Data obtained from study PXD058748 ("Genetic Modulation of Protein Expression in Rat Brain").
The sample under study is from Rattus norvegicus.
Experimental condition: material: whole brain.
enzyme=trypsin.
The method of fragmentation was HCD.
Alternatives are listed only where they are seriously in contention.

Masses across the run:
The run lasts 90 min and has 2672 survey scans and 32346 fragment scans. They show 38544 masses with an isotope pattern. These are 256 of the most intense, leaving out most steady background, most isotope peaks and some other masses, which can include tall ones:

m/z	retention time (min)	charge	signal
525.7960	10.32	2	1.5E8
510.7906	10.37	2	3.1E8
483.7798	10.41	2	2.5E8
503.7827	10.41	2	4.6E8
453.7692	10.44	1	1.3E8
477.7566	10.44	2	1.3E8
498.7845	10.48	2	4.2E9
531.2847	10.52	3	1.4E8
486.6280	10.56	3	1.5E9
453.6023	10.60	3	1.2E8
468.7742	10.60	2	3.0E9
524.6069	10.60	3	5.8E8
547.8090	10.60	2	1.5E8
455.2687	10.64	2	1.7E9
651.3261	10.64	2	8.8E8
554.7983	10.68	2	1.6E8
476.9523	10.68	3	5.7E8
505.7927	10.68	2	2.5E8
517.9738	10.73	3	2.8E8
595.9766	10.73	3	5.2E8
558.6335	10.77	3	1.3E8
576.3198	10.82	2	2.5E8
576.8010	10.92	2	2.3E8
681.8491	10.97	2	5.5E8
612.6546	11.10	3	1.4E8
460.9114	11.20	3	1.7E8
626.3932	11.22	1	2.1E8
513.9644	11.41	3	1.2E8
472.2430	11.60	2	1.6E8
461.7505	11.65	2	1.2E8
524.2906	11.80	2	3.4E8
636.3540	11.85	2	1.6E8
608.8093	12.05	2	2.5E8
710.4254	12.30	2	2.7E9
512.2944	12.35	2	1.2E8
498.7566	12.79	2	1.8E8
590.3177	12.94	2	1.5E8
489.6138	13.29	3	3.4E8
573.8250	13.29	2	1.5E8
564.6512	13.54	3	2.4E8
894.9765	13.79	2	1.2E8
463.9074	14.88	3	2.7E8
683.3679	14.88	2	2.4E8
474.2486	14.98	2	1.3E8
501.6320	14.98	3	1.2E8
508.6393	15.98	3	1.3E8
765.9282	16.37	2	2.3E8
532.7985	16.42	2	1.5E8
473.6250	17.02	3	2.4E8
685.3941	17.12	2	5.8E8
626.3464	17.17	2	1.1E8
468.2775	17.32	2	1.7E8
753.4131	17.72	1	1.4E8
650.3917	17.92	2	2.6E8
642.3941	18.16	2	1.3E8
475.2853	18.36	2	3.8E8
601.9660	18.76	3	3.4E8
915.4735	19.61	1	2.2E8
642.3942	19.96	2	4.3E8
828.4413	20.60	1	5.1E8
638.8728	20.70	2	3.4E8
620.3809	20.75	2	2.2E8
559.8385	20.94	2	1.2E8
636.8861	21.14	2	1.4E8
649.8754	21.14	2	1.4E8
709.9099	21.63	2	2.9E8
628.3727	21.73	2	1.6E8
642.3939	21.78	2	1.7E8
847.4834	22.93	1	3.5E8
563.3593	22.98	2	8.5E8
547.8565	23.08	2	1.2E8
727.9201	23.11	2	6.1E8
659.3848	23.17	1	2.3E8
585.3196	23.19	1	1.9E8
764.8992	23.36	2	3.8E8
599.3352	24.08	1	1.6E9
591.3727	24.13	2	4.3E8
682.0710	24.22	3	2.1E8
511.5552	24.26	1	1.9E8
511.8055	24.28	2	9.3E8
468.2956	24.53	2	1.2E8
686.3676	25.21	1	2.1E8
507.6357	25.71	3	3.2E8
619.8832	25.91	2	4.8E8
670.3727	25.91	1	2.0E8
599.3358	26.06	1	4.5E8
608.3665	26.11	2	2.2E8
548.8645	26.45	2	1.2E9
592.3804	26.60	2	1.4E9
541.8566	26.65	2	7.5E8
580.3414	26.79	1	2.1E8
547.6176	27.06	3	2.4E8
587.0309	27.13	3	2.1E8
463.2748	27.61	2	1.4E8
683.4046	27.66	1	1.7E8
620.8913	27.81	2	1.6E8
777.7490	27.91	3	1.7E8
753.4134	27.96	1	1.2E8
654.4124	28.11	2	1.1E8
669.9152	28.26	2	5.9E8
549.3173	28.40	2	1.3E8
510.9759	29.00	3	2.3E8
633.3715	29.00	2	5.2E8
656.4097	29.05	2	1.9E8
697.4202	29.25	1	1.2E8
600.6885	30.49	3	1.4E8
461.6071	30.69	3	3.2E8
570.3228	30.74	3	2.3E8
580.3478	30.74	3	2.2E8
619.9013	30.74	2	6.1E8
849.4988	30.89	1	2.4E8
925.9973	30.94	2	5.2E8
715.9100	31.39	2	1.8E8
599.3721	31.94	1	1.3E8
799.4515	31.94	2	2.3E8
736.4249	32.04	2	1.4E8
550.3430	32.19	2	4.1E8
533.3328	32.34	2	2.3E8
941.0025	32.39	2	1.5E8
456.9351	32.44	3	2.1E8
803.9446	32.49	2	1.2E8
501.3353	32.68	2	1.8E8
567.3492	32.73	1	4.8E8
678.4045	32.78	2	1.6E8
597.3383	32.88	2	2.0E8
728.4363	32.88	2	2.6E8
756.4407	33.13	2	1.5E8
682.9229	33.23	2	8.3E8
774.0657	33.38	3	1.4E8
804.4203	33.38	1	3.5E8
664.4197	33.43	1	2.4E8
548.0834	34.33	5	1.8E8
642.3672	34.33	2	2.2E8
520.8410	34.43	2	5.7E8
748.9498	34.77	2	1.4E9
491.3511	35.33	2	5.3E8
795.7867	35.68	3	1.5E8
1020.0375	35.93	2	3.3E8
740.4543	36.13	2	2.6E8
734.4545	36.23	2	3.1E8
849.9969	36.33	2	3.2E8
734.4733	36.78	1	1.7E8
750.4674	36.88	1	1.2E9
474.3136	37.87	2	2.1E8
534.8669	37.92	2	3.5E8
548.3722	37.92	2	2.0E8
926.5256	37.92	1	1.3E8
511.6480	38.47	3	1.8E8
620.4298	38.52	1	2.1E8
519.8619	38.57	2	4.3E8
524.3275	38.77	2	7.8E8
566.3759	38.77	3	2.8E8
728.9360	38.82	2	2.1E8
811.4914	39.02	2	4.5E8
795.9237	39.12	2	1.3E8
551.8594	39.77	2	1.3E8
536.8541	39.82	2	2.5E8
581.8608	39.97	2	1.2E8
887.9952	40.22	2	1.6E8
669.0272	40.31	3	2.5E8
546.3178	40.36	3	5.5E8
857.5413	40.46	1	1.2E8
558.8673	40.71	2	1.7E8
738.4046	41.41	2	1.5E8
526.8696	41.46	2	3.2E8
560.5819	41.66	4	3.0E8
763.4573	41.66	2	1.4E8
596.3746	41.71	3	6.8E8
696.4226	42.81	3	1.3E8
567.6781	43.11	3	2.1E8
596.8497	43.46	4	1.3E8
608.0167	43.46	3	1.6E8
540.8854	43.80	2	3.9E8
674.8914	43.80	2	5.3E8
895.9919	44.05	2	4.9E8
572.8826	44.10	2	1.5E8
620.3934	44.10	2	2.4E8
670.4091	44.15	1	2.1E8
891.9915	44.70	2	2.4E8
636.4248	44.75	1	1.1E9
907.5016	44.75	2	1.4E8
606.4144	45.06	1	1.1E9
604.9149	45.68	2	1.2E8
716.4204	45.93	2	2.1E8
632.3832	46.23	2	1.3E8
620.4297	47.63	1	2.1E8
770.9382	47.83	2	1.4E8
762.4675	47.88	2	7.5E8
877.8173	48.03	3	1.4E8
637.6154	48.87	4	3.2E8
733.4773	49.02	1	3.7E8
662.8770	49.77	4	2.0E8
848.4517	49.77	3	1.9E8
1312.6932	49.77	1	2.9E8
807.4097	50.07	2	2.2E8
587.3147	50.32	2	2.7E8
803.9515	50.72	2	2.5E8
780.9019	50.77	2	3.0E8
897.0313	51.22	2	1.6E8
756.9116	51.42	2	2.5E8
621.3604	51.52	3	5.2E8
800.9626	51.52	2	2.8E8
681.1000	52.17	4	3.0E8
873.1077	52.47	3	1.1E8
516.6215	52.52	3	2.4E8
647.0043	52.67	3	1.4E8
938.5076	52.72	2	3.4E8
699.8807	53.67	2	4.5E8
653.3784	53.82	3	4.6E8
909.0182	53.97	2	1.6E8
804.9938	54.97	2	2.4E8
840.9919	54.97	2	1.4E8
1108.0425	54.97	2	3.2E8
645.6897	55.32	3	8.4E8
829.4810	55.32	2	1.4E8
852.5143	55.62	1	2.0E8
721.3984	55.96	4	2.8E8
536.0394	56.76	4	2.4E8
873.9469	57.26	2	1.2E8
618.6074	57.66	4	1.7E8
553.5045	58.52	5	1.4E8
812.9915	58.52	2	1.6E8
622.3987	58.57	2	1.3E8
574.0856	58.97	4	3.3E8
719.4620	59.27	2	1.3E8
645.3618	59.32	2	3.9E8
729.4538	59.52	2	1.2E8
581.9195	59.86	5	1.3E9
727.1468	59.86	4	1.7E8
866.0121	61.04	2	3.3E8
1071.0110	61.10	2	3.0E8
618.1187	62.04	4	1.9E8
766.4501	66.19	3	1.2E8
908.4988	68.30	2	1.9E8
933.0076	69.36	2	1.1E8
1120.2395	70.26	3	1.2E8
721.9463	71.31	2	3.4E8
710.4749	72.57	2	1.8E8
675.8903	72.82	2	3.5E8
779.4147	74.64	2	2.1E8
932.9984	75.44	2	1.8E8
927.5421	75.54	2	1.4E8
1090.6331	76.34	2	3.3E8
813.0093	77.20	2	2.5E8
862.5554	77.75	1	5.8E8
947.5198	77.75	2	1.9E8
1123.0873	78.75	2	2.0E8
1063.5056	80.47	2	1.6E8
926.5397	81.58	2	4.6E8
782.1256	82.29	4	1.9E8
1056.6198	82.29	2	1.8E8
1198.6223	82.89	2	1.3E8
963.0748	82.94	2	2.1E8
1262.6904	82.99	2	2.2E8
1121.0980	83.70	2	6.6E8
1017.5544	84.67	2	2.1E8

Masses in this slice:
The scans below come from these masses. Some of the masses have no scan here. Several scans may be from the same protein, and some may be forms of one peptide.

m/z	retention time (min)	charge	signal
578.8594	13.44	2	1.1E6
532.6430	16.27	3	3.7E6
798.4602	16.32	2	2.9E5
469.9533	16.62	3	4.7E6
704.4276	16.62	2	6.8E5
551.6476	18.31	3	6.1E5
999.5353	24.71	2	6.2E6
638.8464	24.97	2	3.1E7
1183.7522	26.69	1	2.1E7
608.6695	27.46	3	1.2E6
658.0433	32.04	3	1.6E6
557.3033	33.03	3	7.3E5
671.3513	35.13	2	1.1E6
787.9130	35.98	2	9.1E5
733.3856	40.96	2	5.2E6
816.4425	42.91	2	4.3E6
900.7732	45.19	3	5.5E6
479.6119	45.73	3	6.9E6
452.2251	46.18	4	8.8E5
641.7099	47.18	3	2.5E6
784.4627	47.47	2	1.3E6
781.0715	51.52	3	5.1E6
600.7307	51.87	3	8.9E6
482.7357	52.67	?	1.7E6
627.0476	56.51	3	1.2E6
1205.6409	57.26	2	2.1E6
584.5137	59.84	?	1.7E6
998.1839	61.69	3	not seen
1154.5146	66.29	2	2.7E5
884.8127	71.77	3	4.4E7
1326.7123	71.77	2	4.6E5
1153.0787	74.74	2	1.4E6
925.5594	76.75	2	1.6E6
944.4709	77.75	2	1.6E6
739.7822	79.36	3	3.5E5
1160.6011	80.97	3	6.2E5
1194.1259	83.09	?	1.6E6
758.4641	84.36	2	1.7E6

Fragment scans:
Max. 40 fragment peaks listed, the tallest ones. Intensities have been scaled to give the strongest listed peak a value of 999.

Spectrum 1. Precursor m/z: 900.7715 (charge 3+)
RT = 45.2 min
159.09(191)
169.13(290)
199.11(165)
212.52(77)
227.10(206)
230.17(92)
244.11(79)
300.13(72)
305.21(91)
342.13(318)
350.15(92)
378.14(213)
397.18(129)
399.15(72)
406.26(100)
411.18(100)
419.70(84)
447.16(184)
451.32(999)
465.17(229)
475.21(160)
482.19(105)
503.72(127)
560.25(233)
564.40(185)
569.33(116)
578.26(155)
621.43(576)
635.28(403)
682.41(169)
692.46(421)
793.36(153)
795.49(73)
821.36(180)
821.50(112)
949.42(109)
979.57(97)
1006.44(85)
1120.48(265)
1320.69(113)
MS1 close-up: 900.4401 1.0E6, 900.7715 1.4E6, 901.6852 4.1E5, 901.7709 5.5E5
Peaks accounted for: 451.32 is y1 +K[TMTpro]; 564.40 is y2 +I; 621.43 is y3 +G; 692.46 is y4 +A; 821.50 is y5 +E; 979.57 is y7 +GT; 1320.69 is y10 +PED; 350.15 is b6(2+); 378.14 is b3-CH4SO; 465.17 is b4-CH4SO; 578.26 is b5-CH4SO; 635.28 is b6-CH4SO; 821.36 is b7-CH4SO; 949.42 is b8-CH4SO; 1006.44 is b9-CH4SO; 1120.48 is b10-CH4SO; 300.13 is int(QGN); 342.13 is int(PED); 397.18 is int(QGNP); 399.15 is int(PEDG); 159.09 is immonium W; 305.21 is cleaved tag
Best candidate: [Acetyl]-M[Oxidation]DHSLGWQGNPVPEDGTEAGIK[TMTpro]
Certainty: 90%

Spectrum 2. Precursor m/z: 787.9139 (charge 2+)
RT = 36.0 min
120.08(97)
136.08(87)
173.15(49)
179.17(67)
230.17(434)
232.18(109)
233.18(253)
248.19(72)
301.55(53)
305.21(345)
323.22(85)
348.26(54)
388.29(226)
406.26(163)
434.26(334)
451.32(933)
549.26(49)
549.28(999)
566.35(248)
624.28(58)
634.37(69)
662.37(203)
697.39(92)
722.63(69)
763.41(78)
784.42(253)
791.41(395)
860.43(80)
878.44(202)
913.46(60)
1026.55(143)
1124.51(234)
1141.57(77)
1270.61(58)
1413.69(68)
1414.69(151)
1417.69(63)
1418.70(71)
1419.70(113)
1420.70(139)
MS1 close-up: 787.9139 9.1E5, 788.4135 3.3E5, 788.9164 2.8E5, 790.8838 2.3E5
Peaks accounted for: 451.32 is y1 +K[TMTpro]; 566.35 is y2 +D; 697.39 is y3 +M; 784.42 is y4 +S; 913.46 is y5 +E; 1026.55 is y6 +L; 1141.57 is y7 +D; 434.26 is b1 +[TMTpro]-E; 549.28 is b2 +D; 662.37 is b3 +L; 791.41 is b4 +E; 878.44 is b5 +S; 1124.51 is b7 +MD; 860.43 is b5-H2O; 406.26 is a1; 634.37 is a3; 763.41 is a4; 305.21 is cleaved tag
Best candidate: [TMTpro]-EDLESMDK[TMTpro]
Certainty: 99%

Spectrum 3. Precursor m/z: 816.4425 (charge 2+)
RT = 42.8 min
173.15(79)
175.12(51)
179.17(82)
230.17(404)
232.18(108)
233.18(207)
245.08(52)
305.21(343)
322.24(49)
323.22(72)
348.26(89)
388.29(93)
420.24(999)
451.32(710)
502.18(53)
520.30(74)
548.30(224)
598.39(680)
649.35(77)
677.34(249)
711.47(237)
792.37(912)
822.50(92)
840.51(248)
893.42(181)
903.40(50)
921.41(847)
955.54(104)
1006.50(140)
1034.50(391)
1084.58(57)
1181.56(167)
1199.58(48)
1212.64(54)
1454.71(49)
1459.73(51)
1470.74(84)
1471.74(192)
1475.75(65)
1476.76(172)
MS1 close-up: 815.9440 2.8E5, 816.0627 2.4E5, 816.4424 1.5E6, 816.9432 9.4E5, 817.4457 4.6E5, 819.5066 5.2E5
Peaks accounted for: 451.32 is y1 +K[TMTpro]; 598.39 is y2 +F; 711.47 is y3 +I; 840.51 is y4 +E; 955.54 is y5 +D; 1084.58 is y6 +E; 1212.64 is y7 +Q; 420.24 is b1 +[TMTpro]-D; 548.30 is b2 +Q; 677.34 is b3 +E; 792.37 is b4 +D; 921.41 is b5 +E; 1034.50 is b6 +I; 1181.56 is b7 +F; 822.50 is y4-H2O; 903.40 is b5-H2O; 520.30 is a2; 649.35 is a3; 893.42 is a5; 1006.50 is a6; 245.08 is int(ED); 502.18 is int(QEDE); 305.21 is cleaved tag
Best candidate: [TMTpro]-DQEDEIFK[TMTpro]
Certainty: 99%

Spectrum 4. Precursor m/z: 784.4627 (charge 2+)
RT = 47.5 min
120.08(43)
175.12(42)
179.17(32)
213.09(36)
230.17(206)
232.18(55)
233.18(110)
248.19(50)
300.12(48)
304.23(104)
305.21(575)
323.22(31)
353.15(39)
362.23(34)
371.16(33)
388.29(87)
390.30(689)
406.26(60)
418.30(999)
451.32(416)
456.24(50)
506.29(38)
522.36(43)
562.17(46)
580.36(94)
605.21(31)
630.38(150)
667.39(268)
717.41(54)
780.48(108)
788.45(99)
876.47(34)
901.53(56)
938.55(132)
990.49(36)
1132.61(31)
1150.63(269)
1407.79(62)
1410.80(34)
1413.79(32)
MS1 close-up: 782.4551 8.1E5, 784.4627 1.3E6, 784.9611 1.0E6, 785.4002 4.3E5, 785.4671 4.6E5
Peaks accounted for: 451.32 is y1 +K[TMTpro]; 580.36 is y2 +E; 667.39 is y3 +S; 780.48 is y4 +L; 938.55 is y6 +SA; 1150.63 is y8 +PD; 418.30 is b1 +[TMTpro]-L; 630.38 is b3 +PD; 717.41 is b4 +S; 788.45 is b5 +A; 901.53 is b6 +L; 1132.61 is y8-H2O; 390.30 is a1; 213.09 is int(PD); 300.12 is int(PDS); 371.16 is int(PDSA); 305.21 is cleaved tag
Best candidate: [TMTpro]-LPDSALSEK[TMTpro]
Certainty: 99%

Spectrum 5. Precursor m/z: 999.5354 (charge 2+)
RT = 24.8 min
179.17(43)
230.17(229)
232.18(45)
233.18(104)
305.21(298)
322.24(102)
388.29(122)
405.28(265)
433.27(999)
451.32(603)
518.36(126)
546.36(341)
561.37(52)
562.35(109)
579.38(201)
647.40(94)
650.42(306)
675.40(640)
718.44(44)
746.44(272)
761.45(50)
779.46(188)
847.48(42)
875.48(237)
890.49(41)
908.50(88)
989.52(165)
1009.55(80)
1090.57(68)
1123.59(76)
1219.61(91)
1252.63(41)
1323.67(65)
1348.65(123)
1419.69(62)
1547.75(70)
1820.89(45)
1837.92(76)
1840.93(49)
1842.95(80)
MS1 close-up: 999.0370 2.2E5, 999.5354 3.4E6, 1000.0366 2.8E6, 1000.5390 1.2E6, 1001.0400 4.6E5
Peaks accounted for: 451.32 is y1 +K[TMTpro]; 579.38 is y2 +Q; 650.42 is y3 +A; 779.46 is y4 +E; 908.50 is y5 +E; 1009.55 is y6 +T; 1123.59 is y7 +N; 1252.63 is y8 +E; 1323.67 is y9 +A; 433.27 is b1 +[TMTpro]-Q; 546.36 is b2 +L; 675.40 is b3 +E; 746.44 is b4 +A; 875.48 is b5 +E; 989.52 is b6 +N; 1090.57 is b7 +T; 1219.61 is b8 +E; 1348.65 is b9 +E; 1419.69 is b10 +A; 1547.75 is b11 +Q; 561.37 is y2-H2O; 562.35 is y2-NH3; 761.45 is y4-H2O; 890.49 is y5-H2O; 405.28 is a1; 518.36 is a2; 647.40 is a3; 718.44 is a4; 847.48 is a5; 305.21 is cleaved tag
Best candidate: [TMTpro]-QLEAENTEEAQK[TMTpro]
Certainty: 99%

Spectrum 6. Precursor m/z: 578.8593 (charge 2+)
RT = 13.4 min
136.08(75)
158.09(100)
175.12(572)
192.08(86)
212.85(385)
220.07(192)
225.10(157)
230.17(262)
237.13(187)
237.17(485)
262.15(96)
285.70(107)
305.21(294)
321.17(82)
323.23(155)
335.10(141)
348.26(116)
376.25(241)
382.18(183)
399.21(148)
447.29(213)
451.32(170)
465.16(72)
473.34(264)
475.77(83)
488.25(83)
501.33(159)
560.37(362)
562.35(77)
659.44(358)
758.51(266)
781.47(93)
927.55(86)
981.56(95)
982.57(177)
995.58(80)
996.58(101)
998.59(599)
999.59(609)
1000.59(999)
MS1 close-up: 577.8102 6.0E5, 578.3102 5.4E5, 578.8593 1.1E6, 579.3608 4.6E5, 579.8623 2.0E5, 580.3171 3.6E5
Peaks accounted for: 175.12 is y1 +R; 262.15 is y2 +S; 399.21 is y3 +H; 781.47 is y7; 376.25 is b1 +[TMTpro]-A; 447.29 is b2 +A; 560.37 is b3 +I; 659.44 is b4 +V; 758.51 is b5 +V; 158.09 is y1-NH3; 382.18 is y3-NH3; 348.26 is a1; 305.21 is cleaved tag
Best candidate: [TMTpro]-AAIVVHSR
Certainty: 99%

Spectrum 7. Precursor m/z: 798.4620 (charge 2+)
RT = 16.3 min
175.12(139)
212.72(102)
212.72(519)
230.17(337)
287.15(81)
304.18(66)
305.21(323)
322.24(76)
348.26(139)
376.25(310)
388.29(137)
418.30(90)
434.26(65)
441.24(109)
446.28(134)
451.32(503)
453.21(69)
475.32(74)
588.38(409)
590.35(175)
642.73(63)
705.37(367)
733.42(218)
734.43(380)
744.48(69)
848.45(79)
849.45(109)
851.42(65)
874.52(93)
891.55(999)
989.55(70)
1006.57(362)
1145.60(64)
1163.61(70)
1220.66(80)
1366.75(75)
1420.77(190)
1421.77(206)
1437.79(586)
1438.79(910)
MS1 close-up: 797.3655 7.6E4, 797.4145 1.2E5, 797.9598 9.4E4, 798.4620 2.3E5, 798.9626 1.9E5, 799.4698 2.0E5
Peaks accounted for: 451.32 is y1 +K[TMTpro]; 588.38 is y2 +H; 744.48 is y3 +R; 891.55 is y4 +F; 446.28 is y4(2+); 1006.57 is y5 +D; 1220.66 is y7 +VD; 376.25 is b1 +[TMTpro]-A; 475.32 is b2 +V; 590.35 is b3 +D; 705.37 is b4 +D; 1145.60 is b7 +FRH; 874.52 is y4-NH3; 989.55 is y5-NH3; 348.26 is a1; 304.18 is int(FR); 441.24 is int(FRH); 305.21 is cleaved tag
Best candidate: [TMTpro]-AVDDFRHK[TMTpro]
Certainty: 99%

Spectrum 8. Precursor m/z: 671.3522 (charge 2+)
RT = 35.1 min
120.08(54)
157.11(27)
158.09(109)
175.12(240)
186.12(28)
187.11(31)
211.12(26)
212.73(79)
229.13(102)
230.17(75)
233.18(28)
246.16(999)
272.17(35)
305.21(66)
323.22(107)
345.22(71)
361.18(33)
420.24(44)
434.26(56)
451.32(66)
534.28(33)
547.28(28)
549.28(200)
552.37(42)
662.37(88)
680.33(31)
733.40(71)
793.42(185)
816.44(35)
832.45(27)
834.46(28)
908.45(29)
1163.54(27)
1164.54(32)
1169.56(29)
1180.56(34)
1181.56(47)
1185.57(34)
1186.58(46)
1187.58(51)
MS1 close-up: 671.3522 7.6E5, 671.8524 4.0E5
Peaks accounted for: 175.12 is y1 +R; 246.16 is y2 +A; 361.18 is y3 +D; 680.33 is y6 +ATF; 793.42 is y7 +I; 908.45 is y8 +D; 434.26 is b1 +[TMTpro]-E; 549.28 is b2 +D; 662.37 is b3 +I; 733.40 is b4 +A; 834.46 is b5 +T; 157.11 is y1-H2O; 158.09 is y1-NH3; 229.13 is y2-NH3; 816.44 is b5-H2O; 120.08 is immonium F; 305.21 is cleaved tag
Best candidate: [TMTpro]-EDIATFDAR
Certainty: 99%

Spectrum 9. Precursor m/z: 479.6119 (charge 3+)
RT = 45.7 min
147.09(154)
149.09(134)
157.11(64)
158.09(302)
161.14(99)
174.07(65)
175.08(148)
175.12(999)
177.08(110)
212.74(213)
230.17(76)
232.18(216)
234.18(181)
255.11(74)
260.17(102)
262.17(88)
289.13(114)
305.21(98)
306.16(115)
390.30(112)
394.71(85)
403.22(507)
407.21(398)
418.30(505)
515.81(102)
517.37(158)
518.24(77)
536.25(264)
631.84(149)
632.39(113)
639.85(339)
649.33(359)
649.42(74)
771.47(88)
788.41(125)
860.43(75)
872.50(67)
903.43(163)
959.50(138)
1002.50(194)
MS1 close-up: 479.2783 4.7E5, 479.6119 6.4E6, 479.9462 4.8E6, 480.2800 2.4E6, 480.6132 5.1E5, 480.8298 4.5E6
Peaks accounted for: 175.12 is y1 +R; 306.16 is y2 +M; 407.21 is y3 +T; 536.25 is y4 +E; 649.33 is y5 +L; 403.22 is y6(2+) +R; 418.30 is b1 +[TMTpro]-L; 517.37 is b2 +V; 632.39 is b3 +D; 515.81 is b6(2+) +RLE; 157.11 is y1-H2O; 158.09 is y1-NH3; 289.13 is y2-NH3; 518.24 is y4-H2O; 788.41 is y6-NH3; 394.71 is y6-NH3(2+); 903.43 is y7-NH3; 1002.50 is y8-NH3; 771.47 is b4-NH3; 390.30 is a1; 305.21 is cleaved tag
Best candidate: [TMTpro]-LVDRLETMR
Certainty: 99%

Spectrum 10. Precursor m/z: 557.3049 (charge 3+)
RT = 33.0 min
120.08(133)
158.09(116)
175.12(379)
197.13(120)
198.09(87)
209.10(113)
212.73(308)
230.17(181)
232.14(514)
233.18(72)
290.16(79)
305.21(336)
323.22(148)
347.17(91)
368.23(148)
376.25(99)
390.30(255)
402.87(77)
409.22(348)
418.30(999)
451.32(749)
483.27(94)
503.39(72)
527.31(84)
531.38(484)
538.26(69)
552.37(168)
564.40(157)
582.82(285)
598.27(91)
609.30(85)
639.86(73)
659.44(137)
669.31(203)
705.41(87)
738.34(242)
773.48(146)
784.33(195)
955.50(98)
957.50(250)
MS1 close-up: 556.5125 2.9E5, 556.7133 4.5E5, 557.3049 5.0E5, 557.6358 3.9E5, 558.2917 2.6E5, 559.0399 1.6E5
Peaks accounted for: 175.12 is y1 +R; 232.14 is y2 +G; 347.17 is y3 +D; 598.27 is y5 +NH; 669.31 is y6 +A; 784.33 is y7 +D; 418.30 is b1 +[TMTpro]-L; 531.38 is b2 +I; 659.44 is b3 +Q; 773.48 is b4 +N; 158.09 is y1-NH3; 390.30 is a1; 503.39 is a2; 305.21 is cleaved tag
Best candidate: [TMTpro]-LIQNLDANHDGR
Certainty: 99%

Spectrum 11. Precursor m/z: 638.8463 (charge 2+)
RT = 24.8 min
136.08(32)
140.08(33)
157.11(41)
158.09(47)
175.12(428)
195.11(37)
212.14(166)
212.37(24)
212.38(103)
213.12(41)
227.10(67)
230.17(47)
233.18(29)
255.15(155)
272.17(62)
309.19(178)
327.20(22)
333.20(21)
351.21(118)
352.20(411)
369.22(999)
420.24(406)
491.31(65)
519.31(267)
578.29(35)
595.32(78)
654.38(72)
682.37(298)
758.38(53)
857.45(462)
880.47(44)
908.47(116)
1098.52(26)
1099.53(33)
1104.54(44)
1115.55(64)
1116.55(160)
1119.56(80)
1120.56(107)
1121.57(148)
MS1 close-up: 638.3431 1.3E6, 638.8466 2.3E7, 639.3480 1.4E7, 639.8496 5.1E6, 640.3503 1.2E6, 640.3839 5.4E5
Peaks accounted for: 175.12 is y1 +R; 272.17 is y2 +P; 369.22 is y3 +P; 595.32 is y5 +PE; 758.38 is y6 +Y; 857.45 is y7 +V; 420.24 is b1 +[TMTpro]-D; 519.31 is b2 +V; 682.37 is b3 +Y; 908.47 is b5 +PE; 157.11 is y1-H2O; 158.09 is y1-NH3; 255.15 is y2-NH3; 351.21 is y3-H2O; 352.20 is y3-NH3; 578.29 is y5-NH3; 491.31 is a2; 654.38 is a3; 880.47 is a5; 195.11 is int(PP); 227.10 is int(PE); 136.08 is immonium Y
Best candidate: [TMTpro]-DVYPEPPR
Certainty: 99%

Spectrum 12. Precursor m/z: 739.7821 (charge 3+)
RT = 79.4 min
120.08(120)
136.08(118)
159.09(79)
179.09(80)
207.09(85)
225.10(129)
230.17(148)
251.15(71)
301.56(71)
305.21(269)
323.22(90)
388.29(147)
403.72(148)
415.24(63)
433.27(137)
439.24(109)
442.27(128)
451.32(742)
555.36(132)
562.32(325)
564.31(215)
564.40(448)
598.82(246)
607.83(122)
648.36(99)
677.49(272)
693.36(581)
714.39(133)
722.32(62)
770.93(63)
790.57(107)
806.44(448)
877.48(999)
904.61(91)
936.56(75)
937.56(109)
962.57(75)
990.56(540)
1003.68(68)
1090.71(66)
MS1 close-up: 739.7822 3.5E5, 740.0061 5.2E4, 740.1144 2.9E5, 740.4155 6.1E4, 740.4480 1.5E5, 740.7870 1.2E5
Peaks accounted for: 451.32 is y1 +K[TMTpro]; 564.40 is y2 +L; 677.49 is y3 +L; 790.57 is y4 +L; 904.61 is y5 +N; 1003.68 is y6 +V; 1090.71 is y7 +S; 433.27 is b1 +[TMTpro]-Q; 562.32 is b2 +E; 693.36 is b3 +M; 806.44 is b4 +I; 877.48 is b5 +A; 990.56 is b6 +I; 564.31 is b7(2+) +H; 607.83 is b8(2+) +S; 714.39 is b10(2+) +VN; 770.93 is b11(2+) +L; 598.82 is b8-H2O(2+); 648.36 is b9-H2O(2+); 962.57 is a6; 207.09 is int(HS-H2O); 225.10 is int(HS); 251.15 is int(IH); 305.21 is cleaved tag
Best candidate: [TMTpro]-QEMIAIHSVNLLLK[TMTpro]
Certainty: 99%

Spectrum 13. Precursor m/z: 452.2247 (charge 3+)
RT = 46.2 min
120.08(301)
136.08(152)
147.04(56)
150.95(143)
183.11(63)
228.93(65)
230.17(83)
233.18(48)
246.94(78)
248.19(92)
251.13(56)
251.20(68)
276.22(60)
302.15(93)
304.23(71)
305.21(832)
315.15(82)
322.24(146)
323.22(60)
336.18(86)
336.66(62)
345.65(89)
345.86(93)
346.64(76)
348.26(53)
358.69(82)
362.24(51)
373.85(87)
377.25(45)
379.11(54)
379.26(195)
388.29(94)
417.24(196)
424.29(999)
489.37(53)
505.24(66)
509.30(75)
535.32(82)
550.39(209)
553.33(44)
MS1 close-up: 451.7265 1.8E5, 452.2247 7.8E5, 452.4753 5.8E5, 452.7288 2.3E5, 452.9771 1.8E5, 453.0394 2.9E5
Peaks accounted for: no ion series assigned
Best candidate: no reliable match

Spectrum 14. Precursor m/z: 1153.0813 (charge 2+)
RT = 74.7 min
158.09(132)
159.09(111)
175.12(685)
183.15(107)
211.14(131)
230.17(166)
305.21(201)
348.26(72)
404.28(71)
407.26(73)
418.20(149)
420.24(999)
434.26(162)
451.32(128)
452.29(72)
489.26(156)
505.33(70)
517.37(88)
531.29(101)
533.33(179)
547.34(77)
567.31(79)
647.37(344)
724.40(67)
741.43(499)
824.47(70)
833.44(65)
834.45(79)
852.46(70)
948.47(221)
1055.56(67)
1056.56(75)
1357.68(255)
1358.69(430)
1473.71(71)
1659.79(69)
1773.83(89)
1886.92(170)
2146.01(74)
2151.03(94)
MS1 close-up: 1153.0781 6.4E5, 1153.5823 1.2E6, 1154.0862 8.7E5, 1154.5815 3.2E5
Peaks accounted for: 175.12 is y1 +R; 418.20 is y3 +QD; 531.29 is y4 +I; 741.43 is y6 +PL; 1055.56 is y8 +WQ; 1357.68 is y11 +SSQ; 420.24 is b1 +[TMTpro]-D; 533.33 is b2 +I; 647.37 is b3 +N; 833.44 is b4 +W; 948.47 is b5 +D; 158.09 is y1-NH3; 724.40 is y6-NH3; 852.46 is y7-NH3; 505.33 is a2; 183.15 is int(PL-CO); 211.14 is int(PL); 452.29 is int(QPLI); 567.31 is int(PLIQD); 159.09 is immonium W; 305.21 is cleaved tag; 1056.56 is y8+i
Best candidate: [TMTpro]-DINWDSSQWQPLIQDR
Certainty: 99%

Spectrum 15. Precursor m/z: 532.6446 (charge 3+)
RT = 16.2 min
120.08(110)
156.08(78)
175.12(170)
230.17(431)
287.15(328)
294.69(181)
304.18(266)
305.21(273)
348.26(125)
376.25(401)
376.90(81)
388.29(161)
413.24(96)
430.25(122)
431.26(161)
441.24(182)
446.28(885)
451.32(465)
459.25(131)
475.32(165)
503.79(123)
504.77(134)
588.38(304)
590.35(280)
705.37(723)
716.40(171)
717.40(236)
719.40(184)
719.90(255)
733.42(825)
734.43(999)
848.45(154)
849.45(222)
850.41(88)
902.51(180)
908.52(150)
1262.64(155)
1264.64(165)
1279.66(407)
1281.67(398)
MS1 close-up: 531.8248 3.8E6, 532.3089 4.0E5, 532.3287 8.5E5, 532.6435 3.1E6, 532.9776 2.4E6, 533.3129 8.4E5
The same neutral mass as scan 7, in a different charge state and at about the same time. Recurring here: that scan's b1, b2, b3, b4, y1, y2 and y4(2+).
Peaks accounted for: 451.32 is y1 +K[TMTpro]; 588.38 is y2 +H; 294.69 is y2(2+); 446.28 is y4(2+) +FR; 503.79 is y5(2+) +D; 376.25 is b1 +[TMTpro]-A; 475.32 is b2 +V; 590.35 is b3 +D; 705.37 is b4 +D; 504.77 is b6(2+) +FR; 348.26 is a1; 441.24 is int(FRH); 120.08 is immonium F; 305.21 is cleaved tag
Best candidate: [TMTpro]-AVDDFRHK[TMTpro]
Certainty: 98%

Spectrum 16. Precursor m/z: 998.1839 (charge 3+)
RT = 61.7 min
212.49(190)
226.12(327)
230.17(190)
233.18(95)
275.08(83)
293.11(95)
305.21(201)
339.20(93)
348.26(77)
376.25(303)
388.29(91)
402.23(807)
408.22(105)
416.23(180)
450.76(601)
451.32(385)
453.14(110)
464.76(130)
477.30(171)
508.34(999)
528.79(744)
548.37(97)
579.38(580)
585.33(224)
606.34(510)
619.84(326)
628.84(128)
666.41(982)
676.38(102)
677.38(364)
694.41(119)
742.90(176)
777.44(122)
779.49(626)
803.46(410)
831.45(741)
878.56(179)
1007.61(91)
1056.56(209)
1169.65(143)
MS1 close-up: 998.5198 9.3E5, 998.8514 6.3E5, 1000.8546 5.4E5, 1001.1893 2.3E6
Peaks accounted for: 451.32 is y1 +K[TMTpro]; 508.34 is y2 +G; 579.38 is y3 +A; 666.41 is y4 +S; 779.49 is y5 +L; 878.56 is y6 +V; 1007.61 is y7 +E; 376.25 is b1 +[TMTpro]-A; 477.30 is b2 +T; 606.34 is b3 +E; 677.38 is b4 +A; 831.45 is b6-CH4SO; 1056.56 is b8-CH4SO; 1169.65 is b9-CH4SO; 348.26 is a1; 226.12 is int(PQ); 275.08 is int(NC[Carbamidomethyl]); 293.11 is int(YE); 339.20 is int(PQL); 453.14 is int(C[Carbamidomethyl]YE); 305.21 is cleaved tag
Best candidate: [TMTpro]-ATEAM[Oxidation]APQLSLDNC[Carbamidomethyl]YEVLSAGK[TMTpro]
Certainty: 99%

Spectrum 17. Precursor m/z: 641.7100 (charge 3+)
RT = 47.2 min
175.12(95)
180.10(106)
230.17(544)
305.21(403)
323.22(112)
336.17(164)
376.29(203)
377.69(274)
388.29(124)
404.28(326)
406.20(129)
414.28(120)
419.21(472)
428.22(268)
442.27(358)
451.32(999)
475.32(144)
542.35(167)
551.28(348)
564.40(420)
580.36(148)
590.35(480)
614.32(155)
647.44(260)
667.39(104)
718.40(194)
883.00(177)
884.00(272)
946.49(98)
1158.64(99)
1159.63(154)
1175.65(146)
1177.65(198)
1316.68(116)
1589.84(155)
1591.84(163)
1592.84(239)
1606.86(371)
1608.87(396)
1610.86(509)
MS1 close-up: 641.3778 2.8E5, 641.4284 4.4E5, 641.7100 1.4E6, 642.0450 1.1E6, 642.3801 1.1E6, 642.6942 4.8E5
Peaks accounted for: 451.32 is y1 +K[TMTpro]; 580.36 is y2 +E; 667.39 is y8(2+); 404.28 is b1 +[TMTpro]-V; 475.32 is b2 +A; 590.35 is b3 +D; 718.40 is b4 +Q; 376.29 is a1; 428.22 is int(ADQL); 305.21 is cleaved tag
Best candidate: [TMTpro]-VADQLRDQLEK[TMTpro]
Certainty: 99%

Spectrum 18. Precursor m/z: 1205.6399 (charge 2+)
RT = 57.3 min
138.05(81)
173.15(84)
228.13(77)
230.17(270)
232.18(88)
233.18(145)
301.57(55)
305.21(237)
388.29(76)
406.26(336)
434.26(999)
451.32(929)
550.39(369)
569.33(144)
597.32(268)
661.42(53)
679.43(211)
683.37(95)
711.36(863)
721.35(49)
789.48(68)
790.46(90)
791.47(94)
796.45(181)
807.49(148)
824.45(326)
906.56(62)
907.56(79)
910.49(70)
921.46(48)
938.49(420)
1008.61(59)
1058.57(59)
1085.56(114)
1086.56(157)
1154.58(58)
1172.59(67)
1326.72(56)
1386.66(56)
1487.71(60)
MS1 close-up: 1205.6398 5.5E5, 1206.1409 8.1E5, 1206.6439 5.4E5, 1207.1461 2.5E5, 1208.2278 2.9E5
Peaks accounted for: 451.32 is y1 +K[TMTpro]; 550.39 is y2 +V; 679.43 is y3 +E; 807.49 is y4 +Q; 906.56 is y5 +V; 434.26 is b1 +[TMTpro]-E; 597.32 is b2 +Y; 711.36 is b3 +N; 824.45 is b4 +L; 938.49 is b5 +N; 1085.56 is b6 +F; 1172.59 is b7 +S; 661.42 is y3-H2O; 789.48 is y4-H2O; 790.46 is y4-NH3; 921.46 is b5-NH3; 1154.58 is b7-H2O; 1487.71 is b11-NH3; 406.26 is a1; 569.33 is a2; 683.37 is a3; 796.45 is a4; 910.49 is a5; 228.13 is int(NL); 305.21 is cleaved tag
Best candidate: [TMTpro]-EYNLNFSGSSTVQEVK[TMTpro]
Certainty: 99%

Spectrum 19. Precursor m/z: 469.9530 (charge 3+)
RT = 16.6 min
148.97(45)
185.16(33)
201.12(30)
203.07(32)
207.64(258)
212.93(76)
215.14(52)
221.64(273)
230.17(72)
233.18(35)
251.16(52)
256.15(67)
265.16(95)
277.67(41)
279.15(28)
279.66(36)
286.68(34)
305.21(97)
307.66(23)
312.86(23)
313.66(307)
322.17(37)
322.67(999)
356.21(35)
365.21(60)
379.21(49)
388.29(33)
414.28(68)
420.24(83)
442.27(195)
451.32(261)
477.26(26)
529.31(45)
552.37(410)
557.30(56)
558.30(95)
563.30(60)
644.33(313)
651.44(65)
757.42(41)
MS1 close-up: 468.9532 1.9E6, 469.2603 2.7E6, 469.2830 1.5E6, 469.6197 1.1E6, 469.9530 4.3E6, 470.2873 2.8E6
Peaks accounted for: 451.32 is y1 +K[TMTpro]; 552.37 is y2 +T; 651.44 is y3 +V; 442.27 is b1 +[TMTpro]-H; 221.64 is b1(2+); 529.31 is b2 +S; 265.16 is b2(2+); 644.33 is b3 +D; 322.67 is b3(2+); 757.42 is b4 +L; 379.21 is b4(2+); 256.15 is b2-H2O(2+); 313.66 is b3-H2O(2+); 414.28 is a1; 201.12 is int(VT); 203.07 is int(SD); 305.21 is cleaved tag
Best candidate: [TMTpro]-HSDLVTK[TMTpro]
Certainty: 99%

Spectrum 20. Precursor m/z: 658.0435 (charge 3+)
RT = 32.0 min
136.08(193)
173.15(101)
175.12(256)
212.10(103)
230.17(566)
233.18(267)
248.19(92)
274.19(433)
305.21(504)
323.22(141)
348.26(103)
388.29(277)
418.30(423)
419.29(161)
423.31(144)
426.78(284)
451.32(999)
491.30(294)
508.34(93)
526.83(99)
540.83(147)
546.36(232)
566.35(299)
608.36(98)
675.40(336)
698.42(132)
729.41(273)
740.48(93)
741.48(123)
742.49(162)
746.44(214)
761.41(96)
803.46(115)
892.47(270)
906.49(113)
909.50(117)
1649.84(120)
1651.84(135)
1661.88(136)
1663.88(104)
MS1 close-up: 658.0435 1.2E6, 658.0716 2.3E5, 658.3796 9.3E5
Peaks accounted for: 451.32 is y1 +K[TMTpro]; 566.35 is y2 +D; 729.41 is y3 +Y; 892.47 is y4 +Y; 426.78 is b2(2+) +[TMTpro]-K[TMTpro]D; 491.30 is b3(2+) +E; 540.83 is b4(2+) +V; 761.41 is b7(2+) +YYD; 136.08 is immonium Y; 305.21 is cleaved tag
Best candidate: [TMTpro]-K[TMTpro]DEVYYDK[TMTpro]
Certainty: 99%

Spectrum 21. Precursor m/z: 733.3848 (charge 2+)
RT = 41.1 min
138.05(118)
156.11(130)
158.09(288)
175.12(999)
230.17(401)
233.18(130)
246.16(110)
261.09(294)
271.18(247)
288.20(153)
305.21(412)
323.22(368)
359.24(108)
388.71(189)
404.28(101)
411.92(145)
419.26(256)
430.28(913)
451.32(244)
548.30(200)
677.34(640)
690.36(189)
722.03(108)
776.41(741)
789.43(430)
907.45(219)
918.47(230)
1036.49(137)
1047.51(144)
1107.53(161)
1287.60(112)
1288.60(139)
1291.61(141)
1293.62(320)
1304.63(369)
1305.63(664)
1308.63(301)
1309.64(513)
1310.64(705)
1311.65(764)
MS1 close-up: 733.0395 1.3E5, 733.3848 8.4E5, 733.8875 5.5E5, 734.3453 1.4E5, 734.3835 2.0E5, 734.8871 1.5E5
Peaks accounted for: 175.12 is y1 +R; 288.20 is y2 +L; 359.24 is y3 +A; 430.28 is y4 +A; 690.36 is y6 +ME; 789.43 is y7 +V; 918.47 is y8 +E; 1047.51 is y9 +E; 419.26 is b1 +[TMTpro]-N; 548.30 is b2 +E; 677.34 is b3 +E; 776.41 is b4 +V; 907.45 is b5 +M; 1036.49 is b6 +E; 1107.53 is b7 +A; 158.09 is y1-NH3; 271.18 is y2-NH3; 261.09 is int(ME); 305.21 is cleaved tag
Best candidate: [TMTpro]-NEEVMEAALR
Certainty: 99%

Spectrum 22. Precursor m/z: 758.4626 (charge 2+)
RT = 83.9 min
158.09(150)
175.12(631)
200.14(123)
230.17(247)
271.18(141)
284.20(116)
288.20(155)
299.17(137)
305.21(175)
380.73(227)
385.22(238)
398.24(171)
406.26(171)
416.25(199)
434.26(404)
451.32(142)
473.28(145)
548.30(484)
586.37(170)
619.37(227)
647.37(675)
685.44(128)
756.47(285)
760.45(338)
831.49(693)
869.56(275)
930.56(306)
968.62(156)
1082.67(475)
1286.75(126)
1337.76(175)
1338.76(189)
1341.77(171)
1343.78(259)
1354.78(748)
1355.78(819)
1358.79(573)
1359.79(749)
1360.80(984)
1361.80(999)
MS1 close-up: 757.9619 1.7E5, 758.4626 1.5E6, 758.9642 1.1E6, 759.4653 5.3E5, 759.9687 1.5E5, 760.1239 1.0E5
Peaks accounted for: 175.12 is y1 +R; 288.20 is y2 +I; 473.28 is y4 +AN; 586.37 is y5 +L; 685.44 is y6 +V; 756.47 is y7 +A; 869.56 is y8 +L; 968.62 is y9 +V; 1082.67 is y10 +N; 434.26 is b1 +[TMTpro]-E; 548.30 is b2 +N; 647.37 is b3 +V; 760.45 is b4 +L; 831.49 is b5 +A; 930.56 is b6 +V; 158.09 is y1-NH3; 271.18 is y2-NH3; 385.22 is y3-NH3; 406.26 is a1; 619.37 is a3; 284.20 is int(VLA); 299.17 is int(LAN); 398.24 is int(NVLA); 305.21 is cleaved tag
Best candidate: [TMTpro]-ENVLAVLANIR
Certainty: 99%

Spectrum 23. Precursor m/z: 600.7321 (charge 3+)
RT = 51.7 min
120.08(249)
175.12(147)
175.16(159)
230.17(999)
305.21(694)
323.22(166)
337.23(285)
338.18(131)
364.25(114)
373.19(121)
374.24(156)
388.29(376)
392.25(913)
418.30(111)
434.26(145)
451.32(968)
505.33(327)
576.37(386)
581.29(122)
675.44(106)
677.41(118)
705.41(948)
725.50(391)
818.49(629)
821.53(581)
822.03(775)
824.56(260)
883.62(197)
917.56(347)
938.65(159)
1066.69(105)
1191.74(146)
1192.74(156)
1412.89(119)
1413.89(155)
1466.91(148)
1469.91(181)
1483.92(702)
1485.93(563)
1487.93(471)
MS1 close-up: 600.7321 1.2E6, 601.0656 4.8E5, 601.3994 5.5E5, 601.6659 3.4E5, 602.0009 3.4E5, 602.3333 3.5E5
Peaks accounted for: 451.32 is y1 +K[TMTpro]; 883.62 is y2 +K[TMTpro]; 392.25 is b1 +[TMTpro]-S; 505.33 is b2 +L; 576.37 is b3 +A; 705.41 is b4 +E; 818.49 is b5 +I; 917.56 is b6 +V; 675.44 is b7(2+) +K[TMTpro]; 364.25 is a1; 677.41 is a4; 305.21 is cleaved tag
Best candidate: [TMTpro]-SLAEIVK[TMTpro]K[TMTpro]
Certainty: 99%

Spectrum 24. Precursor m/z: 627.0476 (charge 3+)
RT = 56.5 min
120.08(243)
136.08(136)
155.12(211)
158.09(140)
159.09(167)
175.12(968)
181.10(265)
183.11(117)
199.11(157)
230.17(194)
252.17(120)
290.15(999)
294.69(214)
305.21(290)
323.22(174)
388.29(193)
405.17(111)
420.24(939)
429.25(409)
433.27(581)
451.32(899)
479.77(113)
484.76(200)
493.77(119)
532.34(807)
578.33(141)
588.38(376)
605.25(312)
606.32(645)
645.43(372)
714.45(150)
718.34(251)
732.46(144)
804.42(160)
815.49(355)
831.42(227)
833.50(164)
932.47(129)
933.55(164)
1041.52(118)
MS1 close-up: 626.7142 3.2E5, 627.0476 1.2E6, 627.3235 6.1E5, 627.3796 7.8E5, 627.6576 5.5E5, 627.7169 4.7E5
Peaks accounted for: 451.32 is y1 +K[TMTpro]; 588.38 is y2 +H; 294.69 is y2(2+); 933.55 is y5 +PTF; 433.27 is b1 +[TMTpro]-Q; 532.34 is b2 +V; 645.43 is b3 +I; 732.46 is b4 +S; 833.50 is b5 +T; 714.45 is b4-H2O; 815.49 is b5-H2O; 120.08 is immonium F; 305.21 is cleaved tag
Best candidate: [TMTpro]-QVISTLPTFHK[TMTpro]
Certainty: 99%

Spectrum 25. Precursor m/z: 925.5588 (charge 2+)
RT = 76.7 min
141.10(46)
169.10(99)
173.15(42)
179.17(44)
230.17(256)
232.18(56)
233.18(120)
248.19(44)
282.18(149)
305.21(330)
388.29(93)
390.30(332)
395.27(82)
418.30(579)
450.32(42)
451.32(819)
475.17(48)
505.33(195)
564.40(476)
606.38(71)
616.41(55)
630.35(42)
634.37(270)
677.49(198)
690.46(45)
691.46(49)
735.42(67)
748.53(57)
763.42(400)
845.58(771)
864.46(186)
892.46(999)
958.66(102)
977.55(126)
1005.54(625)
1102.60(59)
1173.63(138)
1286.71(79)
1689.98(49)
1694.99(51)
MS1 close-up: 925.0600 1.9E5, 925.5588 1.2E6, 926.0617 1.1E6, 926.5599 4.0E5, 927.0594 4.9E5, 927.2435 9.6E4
Peaks accounted for: 451.32 is y1 +K[TMTpro]; 564.40 is y2 +L; 677.49 is y3 +I; 748.53 is y4 +A; 845.58 is y5 +P; 958.66 is y6 +L; 418.30 is b1 +[TMTpro]-L; 505.33 is b2 +S; 634.37 is b3 +E; 763.42 is b4 +E; 892.46 is b5 +E; 1005.54 is b6 +L; 1102.60 is b7 +P; 1173.63 is b8 +A; 1286.71 is b9 +I; 390.30 is a1; 606.38 is a3; 735.42 is a4; 864.46 is a5; 977.55 is a6; 141.10 is int(PA-CO); 169.10 is int(PA); 282.18 is int(LPA); 395.27 is int(LPAI); 475.17 is int(SEEE); 305.21 is cleaved tag
Best candidate: [TMTpro]-LSEEELPAILK[TMTpro]
Certainty: 99%

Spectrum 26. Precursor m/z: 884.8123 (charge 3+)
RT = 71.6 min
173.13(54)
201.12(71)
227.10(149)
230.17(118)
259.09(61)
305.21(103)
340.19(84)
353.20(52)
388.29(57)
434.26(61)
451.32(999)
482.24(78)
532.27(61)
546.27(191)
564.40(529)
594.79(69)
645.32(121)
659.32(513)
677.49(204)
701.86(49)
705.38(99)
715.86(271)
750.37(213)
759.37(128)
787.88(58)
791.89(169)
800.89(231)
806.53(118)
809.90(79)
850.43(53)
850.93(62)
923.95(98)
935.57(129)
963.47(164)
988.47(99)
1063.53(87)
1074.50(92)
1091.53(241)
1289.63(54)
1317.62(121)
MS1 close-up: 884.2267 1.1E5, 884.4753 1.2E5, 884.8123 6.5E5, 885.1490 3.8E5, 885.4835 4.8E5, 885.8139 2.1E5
Peaks accounted for: 451.32 is y1 +K[TMTpro]; 564.40 is y2 +I; 677.49 is y3 +L; 806.53 is y4 +E; 935.57 is y5 +E; 434.26 is b1 +[TMTpro]-E; 705.38 is b3 +RD; 353.20 is b3(2+); 963.47 is b5 +EE; 482.24 is b5(2+); 1091.53 is b6 +Q; 546.27 is b6(2+); 594.79 is b7(2+) +P; 1317.62 is b8 +E; 659.32 is b8(2+); 715.86 is b9(2+) +L; 759.37 is b10(2+) +S; 809.90 is b11(2+) +T; 923.95 is b13(2+) +VE; 988.47 is b14(2+) +E; 1074.50 is b6-NH3; 750.37 is b10-H2O(2+); 800.89 is b11-H2O(2+); 850.43 is b12-H2O(2+); 1063.53 is a6; 1289.63 is a8; 173.13 is int(LS-CO); 201.12 is int(LS); 227.10 is int(PE); 259.09 is int(EE); 340.19 is int(PEL); 305.21 is cleaved tag; 850.93 is b12-H2O(2+)+i
Best candidate: [TMTpro]-ERDEEQPELSTVEELIK[TMTpro]
Certainty: 99%

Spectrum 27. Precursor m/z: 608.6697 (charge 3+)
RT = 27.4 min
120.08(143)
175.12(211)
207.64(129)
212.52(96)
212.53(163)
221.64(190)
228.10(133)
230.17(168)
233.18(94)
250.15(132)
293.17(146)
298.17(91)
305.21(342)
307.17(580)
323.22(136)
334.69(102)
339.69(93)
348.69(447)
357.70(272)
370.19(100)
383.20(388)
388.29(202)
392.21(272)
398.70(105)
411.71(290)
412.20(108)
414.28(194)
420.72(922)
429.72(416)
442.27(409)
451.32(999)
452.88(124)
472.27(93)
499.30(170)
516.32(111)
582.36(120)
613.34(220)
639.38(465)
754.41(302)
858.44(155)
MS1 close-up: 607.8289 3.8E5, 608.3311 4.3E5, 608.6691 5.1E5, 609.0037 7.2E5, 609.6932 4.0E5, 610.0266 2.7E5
Peaks accounted for: 451.32 is y1 +K[TMTpro]; 582.36 is y2 +M; 639.38 is y3 +G; 754.41 is y4 +D; 442.27 is b1 +[TMTpro]-H; 221.64 is b1(2+); 499.30 is b2 +G; 250.15 is b2(2+); 613.34 is b3 +N; 307.17 is b3(2+); 357.70 is b4(2+) +T; 858.44 is b6 +SG; 429.72 is b6(2+); 298.17 is b3-H2O(2+); 348.69 is b4-H2O(2+); 392.21 is b5-H2O(2+); 420.72 is b6-H2O(2+); 414.28 is a1; 305.21 is cleaved tag
Best candidate: [TMTpro]-HGNTSGLVDGMK[TMTpro]
Certainty: 99%

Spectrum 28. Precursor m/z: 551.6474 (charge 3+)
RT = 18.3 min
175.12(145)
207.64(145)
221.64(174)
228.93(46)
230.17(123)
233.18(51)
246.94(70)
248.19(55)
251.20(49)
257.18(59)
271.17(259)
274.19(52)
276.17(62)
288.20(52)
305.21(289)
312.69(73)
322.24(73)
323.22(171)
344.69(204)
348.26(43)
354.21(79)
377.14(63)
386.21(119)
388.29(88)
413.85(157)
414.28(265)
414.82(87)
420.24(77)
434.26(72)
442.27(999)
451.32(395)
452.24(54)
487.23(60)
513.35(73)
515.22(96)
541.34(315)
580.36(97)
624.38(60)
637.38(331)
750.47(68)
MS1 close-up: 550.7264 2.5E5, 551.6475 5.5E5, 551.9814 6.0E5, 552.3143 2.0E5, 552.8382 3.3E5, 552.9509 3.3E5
Peaks accounted for: 451.32 is y1 +K[TMTpro]; 580.36 is y2 +E; 637.38 is y3 +G; 750.47 is y4 +L; 442.27 is b1 +[TMTpro]-H; 221.64 is b1(2+); 541.34 is b2 +V; 271.17 is b2(2+); 344.69 is b3(2+) +M[Oxidation]; 452.24 is b5(2+) +TN; 624.38 is b3-CH4SO; 386.21 is b4-H2O(2+); 414.28 is a1; 513.35 is a2; 305.21 is cleaved tag
Best candidate: [TMTpro]-HVM[Oxidation]TNLGEK[TMTpro]
Certainty: 99%

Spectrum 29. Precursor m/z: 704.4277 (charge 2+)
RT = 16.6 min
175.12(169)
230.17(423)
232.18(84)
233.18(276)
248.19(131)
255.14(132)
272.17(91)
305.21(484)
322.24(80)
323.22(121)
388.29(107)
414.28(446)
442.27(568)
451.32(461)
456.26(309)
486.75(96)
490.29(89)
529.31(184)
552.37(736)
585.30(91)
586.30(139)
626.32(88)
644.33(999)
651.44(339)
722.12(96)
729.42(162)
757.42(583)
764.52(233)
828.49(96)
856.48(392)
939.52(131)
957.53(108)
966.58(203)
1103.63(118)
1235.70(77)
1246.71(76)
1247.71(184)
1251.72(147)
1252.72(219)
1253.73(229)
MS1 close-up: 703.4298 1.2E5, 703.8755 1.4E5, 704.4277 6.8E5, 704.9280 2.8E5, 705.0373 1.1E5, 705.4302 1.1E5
The same neutral mass as scan 19, in a different charge state and at about the same time. Shared peaks include that scan's b1, b2, b3, b4, y1, y2 and y3.
Peaks accounted for: 451.32 is y1 +K[TMTpro]; 552.37 is y2 +T; 651.44 is y3 +V; 764.52 is y4 +L; 966.58 is y6 +SD; 442.27 is b1 +[TMTpro]-H; 529.31 is b2 +S; 644.33 is b3 +D; 757.42 is b4 +L; 856.48 is b5 +V; 957.53 is b6 +T; 626.32 is b3-H2O; 939.52 is b6-H2O; 414.28 is a1; 729.42 is a4; 828.49 is a5; 305.21 is cleaved tag
Best candidate: [TMTpro]-HSDLVTK[TMTpro]
Certainty: 99%

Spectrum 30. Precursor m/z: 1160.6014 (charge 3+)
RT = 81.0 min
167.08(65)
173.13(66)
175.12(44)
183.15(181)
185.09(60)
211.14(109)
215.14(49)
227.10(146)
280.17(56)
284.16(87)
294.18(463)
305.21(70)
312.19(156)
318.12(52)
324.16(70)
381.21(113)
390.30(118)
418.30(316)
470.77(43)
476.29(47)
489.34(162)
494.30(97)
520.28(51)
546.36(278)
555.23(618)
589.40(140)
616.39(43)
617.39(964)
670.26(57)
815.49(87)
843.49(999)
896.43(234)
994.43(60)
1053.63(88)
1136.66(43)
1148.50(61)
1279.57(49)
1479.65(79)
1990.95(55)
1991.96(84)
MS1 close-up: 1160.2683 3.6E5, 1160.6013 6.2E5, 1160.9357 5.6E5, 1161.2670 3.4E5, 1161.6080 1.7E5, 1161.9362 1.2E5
Peaks accounted for: 175.12 is y1 +R; 555.23 is y4 +GYC[Carbamidomethyl]; 670.26 is y5 +D; 896.43 is y7 +LI; 418.30 is b1 +[TMTpro]-I; 489.34 is b2 +A; 546.36 is b3 +G; 617.39 is b4 +A; 843.49 is b6 +PE; 1053.63 is b8 +PL; 318.12 is y2-NH3; 994.43 is y8-NH3; 1279.57 is y11-CH4SO; 1479.65 is y13-CH4SO; 1990.95 is y18-CH4SO; 1136.66 is b9-H2O; 390.30 is a1; 589.40 is a4; 815.49 is a6; 167.08 is int(PS-H2O); 183.15 is int(PL-CO); 185.09 is int(PS); 211.14 is int(PL); 215.14 is int(LT); 227.10 is int(PE); 294.18 is int(PLT-H2O); 312.19 is int(PLT); 324.16 is int(PEP); 305.21 is cleaved tag; 1991.96 is y18-CH4SO+i
Best candidate: [TMTpro]-IAGAPEPLTVTAPSLTIAENM[Oxidation]ADLIDGYC[Carbamidomethyl]R
Certainty: 90%

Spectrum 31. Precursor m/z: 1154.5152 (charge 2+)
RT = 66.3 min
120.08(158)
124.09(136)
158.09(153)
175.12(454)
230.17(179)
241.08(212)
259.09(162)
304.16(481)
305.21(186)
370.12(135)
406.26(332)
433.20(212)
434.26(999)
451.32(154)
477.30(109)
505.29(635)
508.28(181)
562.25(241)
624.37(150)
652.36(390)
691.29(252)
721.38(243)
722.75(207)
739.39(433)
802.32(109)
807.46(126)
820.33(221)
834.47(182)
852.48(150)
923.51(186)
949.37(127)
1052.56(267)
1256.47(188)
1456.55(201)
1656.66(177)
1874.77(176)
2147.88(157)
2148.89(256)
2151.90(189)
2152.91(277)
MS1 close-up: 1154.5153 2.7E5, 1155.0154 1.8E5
Peaks accounted for: 175.12 is y1 +R; 304.16 is y2 +E; 433.20 is y3 +E; 562.25 is y4 +E; 691.29 is y5 +E; 820.33 is y6 +E; 949.37 is y7 +E; 1256.47 is y9 +FC[Carbamidomethyl]; 1456.55 is y11 +AE; 1656.66 is y13 +SL; 1874.77 is y15 +AF; 434.26 is b1 +[TMTpro]-E; 505.29 is b2 +A; 652.36 is b3 +F; 739.39 is b4 +S; 852.48 is b5 +L; 923.51 is b6 +A; 1052.56 is b7 +E; 158.09 is y1-NH3; 802.32 is y6-H2O; 721.38 is b4-H2O; 834.47 is b5-H2O; 406.26 is a1; 477.30 is a2; 624.37 is a3; 241.08 is int(EE-H2O); 259.09 is int(EE); 120.08 is immonium F; 305.21 is cleaved tag
Best candidate: [TMTpro]-EAFSLAEFC[Carbamidomethyl]EEEEEER
Certainty: 99%

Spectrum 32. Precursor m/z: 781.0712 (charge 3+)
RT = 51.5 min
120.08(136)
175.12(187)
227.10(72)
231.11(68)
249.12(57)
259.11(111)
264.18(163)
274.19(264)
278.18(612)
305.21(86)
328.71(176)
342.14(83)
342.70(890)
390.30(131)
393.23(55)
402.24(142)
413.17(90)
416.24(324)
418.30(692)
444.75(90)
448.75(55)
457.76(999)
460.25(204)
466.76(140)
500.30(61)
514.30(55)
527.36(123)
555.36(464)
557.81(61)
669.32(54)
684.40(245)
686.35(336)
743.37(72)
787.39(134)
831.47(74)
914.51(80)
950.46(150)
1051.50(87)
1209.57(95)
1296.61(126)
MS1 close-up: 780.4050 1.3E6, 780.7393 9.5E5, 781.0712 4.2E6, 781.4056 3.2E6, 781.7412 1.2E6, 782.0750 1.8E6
Peaks accounted for: 175.12 is y1 +R; 274.19 is y2 +V; 460.25 is y4 +GE; 686.35 is y6 +PE; 787.39 is y7 +T; 950.46 is y8 +Y; 1051.50 is y9 +T; 1209.57 is y11 +GT; 1296.61 is y12 +S; 418.30 is b1 +[TMTpro]-L; 555.36 is b2 +H; 278.18 is b2(2+); 684.40 is b3 +E; 342.70 is b3(2+); 831.47 is b4 +F; 416.24 is b4(2+); 466.76 is b5(2+) +T; 669.32 is y6-NH3; 914.51 is b5-H2O; 457.76 is b5-H2O(2+); 514.30 is b6-H2O(2+); 557.81 is b7-H2O(2+); 390.30 is a1; 527.36 is a2; 227.10 is int(PE); 231.11 is int(FT-H2O); 249.12 is int(FT); 413.17 is int(PEGE); 120.08 is immonium F; 305.21 is cleaved tag
Best candidate: [TMTpro]-LHEFTISGTTYTPEGEVR
Certainty: 99%

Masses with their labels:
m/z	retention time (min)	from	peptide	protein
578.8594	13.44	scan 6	[TMTpro]-AAIVVHSR	Slc27a1
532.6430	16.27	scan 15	[TMTpro]-AVDDFRHK[TMTpro]	Atp6v1c1
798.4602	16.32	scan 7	[TMTpro]-AVDDFRHK[TMTpro]	Atp6v1c1
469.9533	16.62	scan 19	[TMTpro]-HSDLVTK[TMTpro]	Acaca
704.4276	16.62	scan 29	[TMTpro]-HSDLVTK[TMTpro]	Acaca
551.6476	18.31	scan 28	[TMTpro]-HVM[Oxidation]TNLGEK[TMTpro]	Calm1
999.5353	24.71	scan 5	[TMTpro]-QLEAENTEEAQK[TMTpro]	Fam114a2
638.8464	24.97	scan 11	[TMTpro]-DVYPEPPR	Ndufb10
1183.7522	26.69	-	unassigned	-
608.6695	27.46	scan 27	[TMTpro]-HGNTSGLVDGMK[TMTpro]	Dis3l2
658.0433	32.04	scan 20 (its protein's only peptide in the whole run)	[TMTpro]-K[TMTpro]DEVYYDK[TMTpro]	Hsd11b1 (rests on one peptide)
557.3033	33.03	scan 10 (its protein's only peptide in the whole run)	[TMTpro]-LIQNLDANHDGR	S100a16 (rests on one peptide)
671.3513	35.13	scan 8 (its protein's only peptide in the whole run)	[TMTpro]-EDIATFDAR	Dync2h1 (rests on one peptide)
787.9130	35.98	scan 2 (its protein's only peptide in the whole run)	[TMTpro]-EDLESMDK[TMTpro]	Ctdp1 (rests on one peptide)
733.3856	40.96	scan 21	[TMTpro]-NEEVMEAALR	Dgkq
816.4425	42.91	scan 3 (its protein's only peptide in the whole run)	[TMTpro]-DQEDEIFK[TMTpro]	Lysmd1 (rests on one peptide)
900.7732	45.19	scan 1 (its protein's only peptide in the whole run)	[Acetyl]-M[Oxidation]DHSLGWQGNPVPEDGTEAGIK[TMTpro]	Septin4 (rests on one peptide)
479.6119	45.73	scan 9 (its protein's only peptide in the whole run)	[TMTpro]-LVDRLETMR	Rph3a (rests on one peptide)
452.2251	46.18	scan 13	unassigned	-
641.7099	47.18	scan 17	[TMTpro]-VADQLRDQLEK[TMTpro]	Myh14
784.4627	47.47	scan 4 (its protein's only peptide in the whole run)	[TMTpro]-LPDSALSEK[TMTpro]	Plekho2 (rests on one peptide)
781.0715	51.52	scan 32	[TMTpro]-LHEFTISGTTYTPEGEVR	Atp2a3
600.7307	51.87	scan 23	[TMTpro]-SLAEIVK[TMTpro]K[TMTpro]	Atp6v1c1
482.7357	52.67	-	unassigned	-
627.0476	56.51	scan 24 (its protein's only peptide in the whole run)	[TMTpro]-QVISTLPTFHK[TMTpro]	Inpp5b (rests on one peptide)
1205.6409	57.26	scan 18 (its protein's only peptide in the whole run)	[TMTpro]-EYNLNFSGSSTVQEVK[TMTpro]	Faf1 (rests on one peptide)
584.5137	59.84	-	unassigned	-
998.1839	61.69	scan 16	[TMTpro]-ATEAM[Oxidation]APQLSLDNC[Carbamidomethyl]YEVLSAGK[TMTpro]	Kbtbd11
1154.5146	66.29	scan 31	[TMTpro]-EAFSLAEFC[Carbamidomethyl]EEEEEER	Fam114a2
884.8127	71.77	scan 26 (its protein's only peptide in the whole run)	[TMTpro]-ERDEEQPELSTVEELIK[TMTpro]	C2cd2l (rests on one peptide)
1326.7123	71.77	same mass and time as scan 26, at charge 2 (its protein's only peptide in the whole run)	[TMTpro]-ERDEEQPELSTVEELIK[TMTpro]	C2cd2l (rests on one peptide)
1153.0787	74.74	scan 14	[TMTpro]-DINWDSSQWQPLIQDR	Upf1
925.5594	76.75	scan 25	[TMTpro]-LSEEELPAILK[TMTpro]	Sh3bp1
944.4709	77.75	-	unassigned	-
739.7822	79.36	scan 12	[TMTpro]-QEMIAIHSVNLLLK[TMTpro]	Vps13c
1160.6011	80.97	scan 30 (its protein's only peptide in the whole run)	[TMTpro]-IAGAPEPLTVTAPSLTIAENM[Oxidation]ADLIDGYC[Carbamidomethyl]R	Ptk2 (rests on one peptide)
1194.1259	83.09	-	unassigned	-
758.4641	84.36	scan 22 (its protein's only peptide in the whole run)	[TMTpro]-ENVLAVLANIR	Coch (rests on one peptide)

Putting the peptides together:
- Scans 5 and 31: 2 peptides of Family with sequence similarity 114, member A2 (Fam114a2, A0ABK0LAK6). These scans cover residues 286-301 and 355-366 of its 499 residues.
- Scans 7, 15 and 23: 2 peptides of V-type proton ATPase subunit C 1 (Atp6v1c1, Q5FVI6). These scans cover residues 165-172 and 233-240 of its 382 residues.